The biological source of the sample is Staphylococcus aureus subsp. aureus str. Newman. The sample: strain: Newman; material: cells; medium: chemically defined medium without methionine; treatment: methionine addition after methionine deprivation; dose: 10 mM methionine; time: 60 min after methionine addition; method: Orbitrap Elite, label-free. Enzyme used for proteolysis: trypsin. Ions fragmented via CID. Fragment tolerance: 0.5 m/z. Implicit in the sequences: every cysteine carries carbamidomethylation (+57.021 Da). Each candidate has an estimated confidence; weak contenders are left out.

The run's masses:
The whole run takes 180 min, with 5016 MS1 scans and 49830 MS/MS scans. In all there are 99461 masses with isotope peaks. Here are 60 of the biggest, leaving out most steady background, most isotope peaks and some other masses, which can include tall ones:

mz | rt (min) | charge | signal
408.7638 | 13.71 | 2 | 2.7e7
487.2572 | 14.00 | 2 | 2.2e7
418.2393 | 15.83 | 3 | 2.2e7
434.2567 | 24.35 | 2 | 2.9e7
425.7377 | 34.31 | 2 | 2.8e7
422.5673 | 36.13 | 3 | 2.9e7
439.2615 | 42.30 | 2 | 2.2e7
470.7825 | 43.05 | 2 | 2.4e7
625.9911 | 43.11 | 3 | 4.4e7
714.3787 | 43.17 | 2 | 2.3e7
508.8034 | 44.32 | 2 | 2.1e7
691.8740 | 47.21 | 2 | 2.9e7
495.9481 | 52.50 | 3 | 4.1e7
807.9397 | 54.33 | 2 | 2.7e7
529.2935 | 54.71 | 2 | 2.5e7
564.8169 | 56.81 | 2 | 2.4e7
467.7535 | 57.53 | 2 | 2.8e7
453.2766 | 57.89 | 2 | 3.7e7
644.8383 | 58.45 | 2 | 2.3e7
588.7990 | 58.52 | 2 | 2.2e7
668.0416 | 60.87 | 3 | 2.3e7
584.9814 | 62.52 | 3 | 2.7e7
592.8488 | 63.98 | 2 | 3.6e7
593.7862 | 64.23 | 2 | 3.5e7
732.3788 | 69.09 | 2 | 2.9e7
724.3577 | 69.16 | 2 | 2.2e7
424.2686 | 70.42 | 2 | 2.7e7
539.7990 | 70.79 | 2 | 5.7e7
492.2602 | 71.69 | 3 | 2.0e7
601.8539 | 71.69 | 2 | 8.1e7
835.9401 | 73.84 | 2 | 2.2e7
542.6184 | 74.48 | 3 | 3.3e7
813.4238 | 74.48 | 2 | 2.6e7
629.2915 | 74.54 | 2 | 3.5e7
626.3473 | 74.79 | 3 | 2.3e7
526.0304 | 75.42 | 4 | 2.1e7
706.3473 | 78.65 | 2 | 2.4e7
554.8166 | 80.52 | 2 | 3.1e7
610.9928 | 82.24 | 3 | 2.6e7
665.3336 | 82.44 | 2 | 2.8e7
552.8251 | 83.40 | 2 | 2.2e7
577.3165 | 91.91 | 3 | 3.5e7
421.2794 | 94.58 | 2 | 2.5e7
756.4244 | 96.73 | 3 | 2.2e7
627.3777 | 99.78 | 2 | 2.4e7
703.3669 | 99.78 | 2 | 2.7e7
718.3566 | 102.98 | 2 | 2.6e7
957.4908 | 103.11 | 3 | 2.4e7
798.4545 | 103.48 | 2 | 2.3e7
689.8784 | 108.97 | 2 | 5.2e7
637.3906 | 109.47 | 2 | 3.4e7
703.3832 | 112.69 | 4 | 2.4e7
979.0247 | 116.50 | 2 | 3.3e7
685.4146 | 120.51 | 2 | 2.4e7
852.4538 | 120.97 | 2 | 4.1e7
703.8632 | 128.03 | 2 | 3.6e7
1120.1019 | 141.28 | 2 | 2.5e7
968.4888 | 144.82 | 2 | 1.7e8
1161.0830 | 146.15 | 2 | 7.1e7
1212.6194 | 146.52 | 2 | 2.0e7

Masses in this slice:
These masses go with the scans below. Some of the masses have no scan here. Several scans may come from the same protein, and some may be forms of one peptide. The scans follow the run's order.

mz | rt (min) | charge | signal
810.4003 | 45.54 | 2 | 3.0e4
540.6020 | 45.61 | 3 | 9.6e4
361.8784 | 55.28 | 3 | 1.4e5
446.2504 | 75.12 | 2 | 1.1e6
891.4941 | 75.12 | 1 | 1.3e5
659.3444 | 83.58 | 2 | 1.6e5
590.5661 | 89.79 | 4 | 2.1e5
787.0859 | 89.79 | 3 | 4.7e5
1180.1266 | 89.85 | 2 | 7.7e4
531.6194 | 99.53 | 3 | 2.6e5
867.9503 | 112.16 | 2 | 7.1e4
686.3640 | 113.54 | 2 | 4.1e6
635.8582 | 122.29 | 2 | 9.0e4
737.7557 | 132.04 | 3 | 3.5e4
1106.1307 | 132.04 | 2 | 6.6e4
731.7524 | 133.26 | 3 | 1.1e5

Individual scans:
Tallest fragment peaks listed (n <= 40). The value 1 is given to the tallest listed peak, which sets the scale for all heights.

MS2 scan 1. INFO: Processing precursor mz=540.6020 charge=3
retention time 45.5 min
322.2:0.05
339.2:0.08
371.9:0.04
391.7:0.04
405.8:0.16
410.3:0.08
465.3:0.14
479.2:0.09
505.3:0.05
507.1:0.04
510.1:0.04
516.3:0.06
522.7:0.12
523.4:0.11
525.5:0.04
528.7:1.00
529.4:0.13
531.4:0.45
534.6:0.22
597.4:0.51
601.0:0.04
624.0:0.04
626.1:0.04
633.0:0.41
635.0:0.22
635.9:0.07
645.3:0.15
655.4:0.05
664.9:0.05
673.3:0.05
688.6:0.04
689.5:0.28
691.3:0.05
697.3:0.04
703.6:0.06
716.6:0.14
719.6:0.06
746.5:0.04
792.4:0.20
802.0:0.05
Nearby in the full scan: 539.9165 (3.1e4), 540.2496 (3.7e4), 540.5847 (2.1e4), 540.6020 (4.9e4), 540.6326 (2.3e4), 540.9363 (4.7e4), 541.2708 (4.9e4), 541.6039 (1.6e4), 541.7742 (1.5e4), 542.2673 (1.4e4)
Annotated peaks: 516.3: y4, 645.3: y5 +E, 792.4: y6 +F, 465.3: y7^2+ +H, 597.4: y9^2+ +TY, 633.0: y10^2+ +A, 689.5: y11^2+ +L, 746.5: y12^2+ +N, 691.3: b6, 339.2: b3-17, 410.3: b4-17, 405.8: b7-18^2+, 479.2: b8-18^2+, 534.6: prec-18^3+
Possible peptides:
- QNLATYHFENQVR: very strong, 99%
From: tRNA 5-hydroxyuridine methyltransferase (trmR, A0A0H3K8U9)

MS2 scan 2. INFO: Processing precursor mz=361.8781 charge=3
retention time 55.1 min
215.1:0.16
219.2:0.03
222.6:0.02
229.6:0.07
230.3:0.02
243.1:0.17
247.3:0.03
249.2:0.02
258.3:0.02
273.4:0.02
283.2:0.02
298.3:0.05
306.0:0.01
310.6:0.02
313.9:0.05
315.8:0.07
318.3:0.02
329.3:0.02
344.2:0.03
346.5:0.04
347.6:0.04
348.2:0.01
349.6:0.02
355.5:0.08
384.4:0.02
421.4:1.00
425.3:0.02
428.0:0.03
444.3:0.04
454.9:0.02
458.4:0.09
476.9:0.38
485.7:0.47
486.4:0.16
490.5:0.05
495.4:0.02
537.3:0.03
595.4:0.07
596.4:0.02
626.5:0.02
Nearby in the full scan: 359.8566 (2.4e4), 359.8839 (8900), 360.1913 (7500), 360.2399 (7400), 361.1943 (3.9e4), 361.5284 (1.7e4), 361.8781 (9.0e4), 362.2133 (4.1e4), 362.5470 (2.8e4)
Annotated peaks: 458.4: y4, 595.4: y5 +H, 298.3: y5^2+, 421.4: y7^2+ +FV, 485.7: y8^2+ +E, 243.1: b2 +IE, 626.5: b5 +FVH, 313.9: b5^2+, 344.2: y3-17, 476.9: y8-18^2+, 215.1: a2, 596.4: y5 iso1
Possible peptides:
- IEFVHPLTK: very strong, 98%
From: RNA pseudouridylate synthase (NWMN_1742, A0A0H3K905)

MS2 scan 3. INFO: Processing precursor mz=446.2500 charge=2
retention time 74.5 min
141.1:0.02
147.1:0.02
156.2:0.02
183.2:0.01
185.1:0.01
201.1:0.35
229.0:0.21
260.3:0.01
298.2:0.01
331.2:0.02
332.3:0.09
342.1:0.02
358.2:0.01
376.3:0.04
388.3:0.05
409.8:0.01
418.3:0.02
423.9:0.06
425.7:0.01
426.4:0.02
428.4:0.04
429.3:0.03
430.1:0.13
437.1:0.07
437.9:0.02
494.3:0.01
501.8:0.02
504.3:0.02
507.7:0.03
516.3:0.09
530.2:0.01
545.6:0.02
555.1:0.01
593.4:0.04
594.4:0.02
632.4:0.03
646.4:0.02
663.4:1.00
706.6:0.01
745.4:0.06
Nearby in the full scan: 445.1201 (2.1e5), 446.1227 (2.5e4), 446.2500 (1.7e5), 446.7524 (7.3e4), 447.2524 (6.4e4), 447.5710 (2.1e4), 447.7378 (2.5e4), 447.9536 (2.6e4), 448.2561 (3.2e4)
Annotated peaks: 388.3: y3 +QLK, 516.3: y4 +Q, 663.4: y5 +F, 332.3: y5^2+, 229.0: b2 +DI, 376.3: b3 +F, 632.4: b5 +QQ, 745.4: b6 +L, 201.1: a2
Possible peptides:
- DIFQQLK: very strong, 99%
From: RNA pseudouridylate synthase (NWMN_1742, A0A0H3K905)

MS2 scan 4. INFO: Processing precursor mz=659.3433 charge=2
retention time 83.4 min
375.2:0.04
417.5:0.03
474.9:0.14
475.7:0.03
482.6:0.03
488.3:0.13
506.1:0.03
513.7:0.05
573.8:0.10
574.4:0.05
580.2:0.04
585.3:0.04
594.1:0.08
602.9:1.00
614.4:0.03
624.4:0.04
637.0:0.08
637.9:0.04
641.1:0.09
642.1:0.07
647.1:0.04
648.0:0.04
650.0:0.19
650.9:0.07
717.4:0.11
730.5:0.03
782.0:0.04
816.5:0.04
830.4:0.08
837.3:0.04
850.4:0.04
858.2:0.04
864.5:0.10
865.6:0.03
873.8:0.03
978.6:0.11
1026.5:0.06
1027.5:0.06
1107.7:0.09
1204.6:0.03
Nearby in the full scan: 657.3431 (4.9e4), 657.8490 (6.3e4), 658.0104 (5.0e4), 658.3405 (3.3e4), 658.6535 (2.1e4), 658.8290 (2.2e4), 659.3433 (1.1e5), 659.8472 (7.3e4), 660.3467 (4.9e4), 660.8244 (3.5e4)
Annotated peaks: 375.2: y3 +SLR, 488.3: y4 +L, 717.4: y6 +ND, 864.5: y7 +F, 978.6: y8 +N, 1107.7: y9 +E, 1204.6: y10 +P, 602.9: y10^2+, 830.4: b7, 585.3: y5-18, 594.1: y10-18^2+, 865.6: y7 iso1
Possible peptides:
- IPENFNDLSLR: very strong, 99%
From: RNA pseudouridylate synthase (NWMN_1742, A0A0H3K905)

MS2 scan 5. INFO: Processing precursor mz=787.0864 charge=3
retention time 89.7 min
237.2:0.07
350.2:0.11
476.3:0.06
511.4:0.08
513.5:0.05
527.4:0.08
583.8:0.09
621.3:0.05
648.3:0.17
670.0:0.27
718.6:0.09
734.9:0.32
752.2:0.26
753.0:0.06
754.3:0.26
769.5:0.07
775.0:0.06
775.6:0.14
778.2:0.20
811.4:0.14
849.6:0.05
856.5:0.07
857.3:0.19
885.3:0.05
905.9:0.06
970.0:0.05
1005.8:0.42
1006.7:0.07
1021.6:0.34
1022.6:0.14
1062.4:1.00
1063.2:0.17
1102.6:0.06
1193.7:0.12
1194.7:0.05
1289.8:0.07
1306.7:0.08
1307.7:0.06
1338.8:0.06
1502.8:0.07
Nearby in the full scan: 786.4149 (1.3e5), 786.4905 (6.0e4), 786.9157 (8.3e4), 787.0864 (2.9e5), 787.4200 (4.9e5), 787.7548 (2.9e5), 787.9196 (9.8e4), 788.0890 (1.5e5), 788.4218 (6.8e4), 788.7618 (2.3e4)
Annotated peaks: 476.3: y4, 648.3: y6 +GD, 811.4: y7 +Y, 1021.6: y9 +PL, 511.4: y9^2+, 1193.7: y11 +GD, 1306.7: y12 +I, 1502.8: y14 +PV, 752.2: y14^2+, 905.9: y17^2+ +IGH, 970.0: y18^2+ +E, 1005.8: y19^2+ +A, 1062.4: y20^2+ +L, 754.3: y21^3+ +H, 237.2: b2 +VH, 350.2: b3 +L, 857.3: b8, 527.4: b10^2+ +PV, 583.8: b11^2+ +I, 1338.8: b13 +GD, 670.0: b13^2+, 718.6: b14^2+ +P, 775.0: b15^2+ +L, 856.5: b16^2+ +Y, 885.3: b17^2+ +G, 1022.6: y9 iso1, 1194.7: y11 iso1, 1307.7: y12 iso1
Possible peptides:
- VHLAEIGHPVIGDPLYGDSTLR: very strong, 99%
From: RNA pseudouridylate synthase (NWMN_1742, A0A0H3K905)

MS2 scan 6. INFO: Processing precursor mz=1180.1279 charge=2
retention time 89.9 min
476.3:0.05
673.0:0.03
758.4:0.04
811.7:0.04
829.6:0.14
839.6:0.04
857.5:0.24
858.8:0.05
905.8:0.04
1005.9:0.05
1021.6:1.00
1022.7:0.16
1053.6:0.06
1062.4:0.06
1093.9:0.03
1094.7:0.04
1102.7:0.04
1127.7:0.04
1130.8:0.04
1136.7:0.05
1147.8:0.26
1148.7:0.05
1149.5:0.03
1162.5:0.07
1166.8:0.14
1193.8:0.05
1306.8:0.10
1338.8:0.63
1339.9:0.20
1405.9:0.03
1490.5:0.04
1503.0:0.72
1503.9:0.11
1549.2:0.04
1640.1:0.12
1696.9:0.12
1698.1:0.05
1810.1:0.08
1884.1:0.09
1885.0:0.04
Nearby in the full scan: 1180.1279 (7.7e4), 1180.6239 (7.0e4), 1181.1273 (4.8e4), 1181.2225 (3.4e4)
Same neutral mass as scan 5, at another charge and at about the same time. The peaks in common include scan 5's y4, y9, y11, y12, y14, y17^2+, y19^2+ and y20^2+.
Annotated peaks: 476.3: y4, 1021.6: y9, 1136.7: y10 +D, 1193.8: y11 +G, 1306.8: y12 +I, 1405.9: y13 +V, 1503.0: y14 +P, 1640.1: y15 +H, 1696.9: y16 +G, 1810.1: y17 +I, 905.8: y17^2+, 1005.9: y19^2+ +AE, 1062.4: y20^2+ +L, 1130.8: y21^2+ +H, 857.5: b8, 1166.8: b11 +PVI, 1338.8: b13 +GD, 1884.1: b18, 839.6: b8-18, 829.6: a8, 1022.7: y9 iso1, 1339.9: b13 iso1, 1503.9: y14 iso1, 1698.1: y16 iso1, 1885.0: b18 iso1
Possible peptides:
- VHLAEIGHPVIGDPLYGDSTLR: very strong, 99%
From: RNA pseudouridylate synthase (NWMN_1742, A0A0H3K905)

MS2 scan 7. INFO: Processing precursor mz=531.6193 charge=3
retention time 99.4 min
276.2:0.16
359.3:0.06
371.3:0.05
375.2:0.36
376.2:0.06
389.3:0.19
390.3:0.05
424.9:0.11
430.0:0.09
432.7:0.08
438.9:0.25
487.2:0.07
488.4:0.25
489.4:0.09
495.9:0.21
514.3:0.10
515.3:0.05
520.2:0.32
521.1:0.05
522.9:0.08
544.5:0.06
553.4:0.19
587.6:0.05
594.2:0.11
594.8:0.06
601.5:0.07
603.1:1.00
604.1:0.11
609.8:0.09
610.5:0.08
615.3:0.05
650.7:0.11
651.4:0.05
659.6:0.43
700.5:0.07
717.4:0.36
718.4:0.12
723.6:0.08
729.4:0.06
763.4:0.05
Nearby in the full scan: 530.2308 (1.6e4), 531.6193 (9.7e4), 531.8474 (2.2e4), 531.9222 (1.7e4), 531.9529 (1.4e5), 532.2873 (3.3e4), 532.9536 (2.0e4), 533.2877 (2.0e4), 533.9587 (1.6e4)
Relative to scan 4, the neutral mass is about 275.16 Da heavier. Shared peaks include scan 4's y3, y4, y6 and y10^2+.
Annotated peaks: 375.2: y3 +SLR, 488.4: y4 +L, 717.4: y6 +ND, 359.3: y6^2+, 432.7: y7^2+ +F, 603.1: y10^2+ +PEN, 659.6: y11^2+ +I, 723.6: y12^2+ +K, 276.2: b2 +FK, 389.3: b3 +I, 615.3: b5 +PE, 729.4: b6 +N, 438.9: b7^2+ +F, 495.9: b8^2+ +N, 553.4: b9^2+ +D, 609.8: b10^2+ +L, 371.3: b3-18, 430.0: b7-18^2+, 376.2: y3 iso1, 390.3: b3 iso1, 489.4: y4 iso1, 718.4: y6 iso1
Possible peptides:
- FKIPENFNDLSLR: very strong, 99%
From: RNA pseudouridylate synthase (NWMN_1742, A0A0H3K905)

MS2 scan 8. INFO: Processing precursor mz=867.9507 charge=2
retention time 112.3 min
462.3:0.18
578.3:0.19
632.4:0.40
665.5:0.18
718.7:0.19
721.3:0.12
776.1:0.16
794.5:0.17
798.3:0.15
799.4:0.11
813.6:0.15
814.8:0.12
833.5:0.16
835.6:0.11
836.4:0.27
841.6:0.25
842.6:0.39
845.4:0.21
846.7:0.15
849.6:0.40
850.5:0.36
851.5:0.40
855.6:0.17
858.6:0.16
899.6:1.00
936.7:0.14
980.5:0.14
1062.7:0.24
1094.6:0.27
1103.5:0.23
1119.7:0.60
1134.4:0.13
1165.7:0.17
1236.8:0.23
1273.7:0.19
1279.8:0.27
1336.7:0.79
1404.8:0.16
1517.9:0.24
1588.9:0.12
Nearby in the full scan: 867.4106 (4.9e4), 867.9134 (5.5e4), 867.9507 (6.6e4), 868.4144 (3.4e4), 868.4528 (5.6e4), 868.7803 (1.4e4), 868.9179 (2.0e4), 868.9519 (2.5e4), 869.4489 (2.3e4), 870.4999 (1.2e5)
Annotated peaks: 462.3: y4, 632.4: y6 +GL, 842.6: y8 +PI, 899.6: y9 +G, 1062.7: y10 +Y, 1119.7: y11 +G, 1279.8: y12 +C, 1336.7: y13 +G, 718.7: y14^2+ +V, 776.1: y15^2+ +D, 836.4: b8, 1103.5: b11 +GPI, 1273.7: b13 +GL, 1404.8: b14 +M, 1517.9: b15 +I, 1588.9: b16 +A
Possible peptides:
- IADVGCGYGPIGLMIAK: very strong, 99%
From: Uncharacterized protein (NWMN_0503, A0A0H3KEL6)

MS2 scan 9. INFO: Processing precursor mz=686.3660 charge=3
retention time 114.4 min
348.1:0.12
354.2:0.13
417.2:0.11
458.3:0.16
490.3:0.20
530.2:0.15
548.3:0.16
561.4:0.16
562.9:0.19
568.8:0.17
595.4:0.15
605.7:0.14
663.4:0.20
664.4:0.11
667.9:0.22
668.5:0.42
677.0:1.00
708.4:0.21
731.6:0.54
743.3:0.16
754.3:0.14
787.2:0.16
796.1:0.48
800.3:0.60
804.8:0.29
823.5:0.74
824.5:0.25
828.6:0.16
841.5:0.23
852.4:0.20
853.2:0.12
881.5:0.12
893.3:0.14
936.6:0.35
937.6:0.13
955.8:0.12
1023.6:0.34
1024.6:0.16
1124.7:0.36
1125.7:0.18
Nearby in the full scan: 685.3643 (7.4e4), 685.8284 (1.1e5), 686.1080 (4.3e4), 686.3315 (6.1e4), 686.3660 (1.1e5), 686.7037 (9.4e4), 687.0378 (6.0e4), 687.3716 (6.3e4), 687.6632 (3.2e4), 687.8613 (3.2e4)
Relative to scan 2, the neutral mass is about 973.46 Da heavier. Recurring here: scan 2's y4 and y5. Moved by the same mass, divided by the ion's charge: scan 2's b5^2+ to 800.3 (b13^2+ here).
Annotated peaks: 458.3: y4, 595.4: y5 +H, 841.5: y7 +FV, 731.6: y12^2+, 796.1: y13^2+ +E, 852.4: y14^2+ +L, 568.8: y14^3+, 354.2: b3 +[-17.0265]-QLE, 800.3: b13^2+
Possible peptides:
- [-17.0265]-QLELESYKIEFVHPLTK: strong, 90%
From: RNA pseudouridylate synthase (NWMN_1742, A0A0H3K905)

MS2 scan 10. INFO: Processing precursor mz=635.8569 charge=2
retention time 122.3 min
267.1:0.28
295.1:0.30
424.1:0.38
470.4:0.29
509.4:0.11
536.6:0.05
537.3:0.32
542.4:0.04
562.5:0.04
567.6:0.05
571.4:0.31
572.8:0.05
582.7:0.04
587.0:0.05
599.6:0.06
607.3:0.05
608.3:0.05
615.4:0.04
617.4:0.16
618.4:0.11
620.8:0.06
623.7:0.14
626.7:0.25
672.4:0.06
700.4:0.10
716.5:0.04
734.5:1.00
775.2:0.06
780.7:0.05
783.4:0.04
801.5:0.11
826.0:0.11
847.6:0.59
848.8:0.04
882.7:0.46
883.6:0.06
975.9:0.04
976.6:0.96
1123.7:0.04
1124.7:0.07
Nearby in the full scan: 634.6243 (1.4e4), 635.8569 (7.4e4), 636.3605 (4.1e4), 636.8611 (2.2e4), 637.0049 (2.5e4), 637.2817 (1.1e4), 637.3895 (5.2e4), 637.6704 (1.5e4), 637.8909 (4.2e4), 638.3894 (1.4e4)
Annotated peaks: 470.4: y4, 571.4: y5 +T, 734.5: y6 +Y, 847.6: y7 +I, 976.6: y8 +E, 1123.7: y9 +F, 562.5: y9^2+, 295.1: b2 +FF, 424.1: b3 +E, 537.3: b4 +I, 700.4: b5 +Y, 801.5: b6 +T, 1124.7: b9 +PLL, 716.5: y6-18, 783.4: b6-18, 267.1: a2, 509.4: a4, 672.4: a5, 626.7: prec-18^2+
Possible peptides:
- FFEIYTPLLK: very strong, 99%
From: tRNA 5-hydroxyuridine methyltransferase (trmR, A0A0H3K8U9)

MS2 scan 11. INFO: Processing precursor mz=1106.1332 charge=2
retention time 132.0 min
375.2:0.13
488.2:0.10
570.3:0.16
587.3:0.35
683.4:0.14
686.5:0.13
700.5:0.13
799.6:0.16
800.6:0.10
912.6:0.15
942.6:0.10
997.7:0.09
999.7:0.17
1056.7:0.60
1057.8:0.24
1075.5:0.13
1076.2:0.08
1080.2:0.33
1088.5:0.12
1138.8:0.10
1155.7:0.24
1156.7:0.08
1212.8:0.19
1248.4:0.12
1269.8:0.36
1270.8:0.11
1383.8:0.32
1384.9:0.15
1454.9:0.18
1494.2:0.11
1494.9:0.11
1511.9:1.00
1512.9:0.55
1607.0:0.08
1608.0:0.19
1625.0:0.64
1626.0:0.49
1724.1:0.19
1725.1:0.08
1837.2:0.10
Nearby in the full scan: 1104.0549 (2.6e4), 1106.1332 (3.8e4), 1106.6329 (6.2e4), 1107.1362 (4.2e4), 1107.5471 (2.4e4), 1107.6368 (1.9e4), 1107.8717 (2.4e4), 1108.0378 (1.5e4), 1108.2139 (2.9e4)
Annotated peaks: 686.5: y6, 799.6: y7 +L, 912.6: y8 +L, 999.7: y9 +S, 1056.7: y10 +G, 1212.8: y12 +GV, 1269.8: y13 +G, 1383.8: y14 +N, 1454.9: y15 +A, 1511.9: y16 +G, 1625.0: y17 +I, 1724.1: y18 +V, 1837.2: y19 +L, 375.2: b3 +M[+15.9949]NI, 488.2: b4 +L, 700.5: b6 +VI, 942.6: b9 +GAN, 1155.7: b12 +GGV, 1138.8: y11-17, 1494.9: y16-17, 570.3: b5-17, 683.4: b6-17, 587.3: b5 or y5, 1607.0: b17-18 or y17-18, 1608.0: b17-17 or y17-17, 800.6: y7 iso1, 1057.8: y10 iso1, 1156.7: b12 iso1, 1270.8: y13 iso1, 1384.9: y14 iso1, 1512.9: y16 iso1, 1626.0: y17 iso1, 1725.1: y18 iso1
Possible peptides:
- M[+15.9949]NILVIGANGGVGSLLVQQLAK: very strong, 99%
From: Uncharacterized protein (NWMN_2048, A0A0H3KI18)

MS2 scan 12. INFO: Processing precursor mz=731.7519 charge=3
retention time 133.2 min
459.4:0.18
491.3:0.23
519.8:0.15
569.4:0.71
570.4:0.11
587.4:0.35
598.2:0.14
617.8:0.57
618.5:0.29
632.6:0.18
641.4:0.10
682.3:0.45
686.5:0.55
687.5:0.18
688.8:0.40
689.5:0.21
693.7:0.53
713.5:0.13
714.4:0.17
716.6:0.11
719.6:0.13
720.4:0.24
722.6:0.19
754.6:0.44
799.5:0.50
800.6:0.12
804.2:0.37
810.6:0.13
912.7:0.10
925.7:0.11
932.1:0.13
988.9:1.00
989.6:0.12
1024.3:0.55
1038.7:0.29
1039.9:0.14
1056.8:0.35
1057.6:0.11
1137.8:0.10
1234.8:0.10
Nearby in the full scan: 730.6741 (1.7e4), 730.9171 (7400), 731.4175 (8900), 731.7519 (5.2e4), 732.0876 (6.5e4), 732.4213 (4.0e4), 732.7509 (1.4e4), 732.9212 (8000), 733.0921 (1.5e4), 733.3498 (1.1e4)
Annotated peaks: no assignments
Possible peptides: no peptide assigned

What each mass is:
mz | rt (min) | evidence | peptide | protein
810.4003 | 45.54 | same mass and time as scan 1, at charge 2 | QNLATYHFENQVR | trmR
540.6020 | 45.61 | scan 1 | QNLATYHFENQVR | trmR
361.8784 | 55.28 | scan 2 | IEFVHPLTK | RNA pseudouridylate synthase (A0A0H3K905)
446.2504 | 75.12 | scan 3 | DIFQQLK | RNA pseudouridylate synthase (A0A0H3K905)
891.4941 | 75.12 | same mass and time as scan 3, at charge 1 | DIFQQLK | RNA pseudouridylate synthase (A0A0H3K905)
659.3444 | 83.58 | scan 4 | IPENFNDLSLR | RNA pseudouridylate synthase (A0A0H3K905)
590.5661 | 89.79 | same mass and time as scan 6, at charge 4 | VHLAEIGHPVIGDPLYGDSTLR | RNA pseudouridylate synthase (A0A0H3K905)
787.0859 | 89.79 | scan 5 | VHLAEIGHPVIGDPLYGDSTLR | RNA pseudouridylate synthase (A0A0H3K905)
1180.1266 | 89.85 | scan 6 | VHLAEIGHPVIGDPLYGDSTLR | RNA pseudouridylate synthase (A0A0H3K905)
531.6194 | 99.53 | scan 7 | FKIPENFNDLSLR | RNA pseudouridylate synthase (A0A0H3K905)
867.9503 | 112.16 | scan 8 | IADVGCGYGPIGLMIAK | Uncharacterized protein (A0A0H3KEL6)
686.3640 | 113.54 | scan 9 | [-17.0265]-QLELESYKIEFVHPLTK | RNA pseudouridylate synthase (A0A0H3K905)
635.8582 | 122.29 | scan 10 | FFEIYTPLLK | trmR
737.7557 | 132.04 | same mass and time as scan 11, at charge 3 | M[+15.9949]NILVIGANGGVGSLLVQQLAK | Uncharacterized protein (A0A0H3KI18)
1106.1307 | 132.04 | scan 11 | M[+15.9949]NILVIGANGGVGSLLVQQLAK | Uncharacterized protein (A0A0H3KI18)
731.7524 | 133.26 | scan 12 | no label | -

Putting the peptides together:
- Scans 1 and 10: 2 peptides of tRNA 5-hydroxyuridine methyltransferase (trmR, A0A0H3K8U9). These scans cover residues 93-105 and 138-147 of its 212 residues.
- Scans 2, 3, 4, 5, 6, 7 and 9: 6 peptides of RNA pseudouridylate synthase (NWMN_1742, A0A0H3K905). These scans cover residues 3-22 and 226-264 of its 273 residues.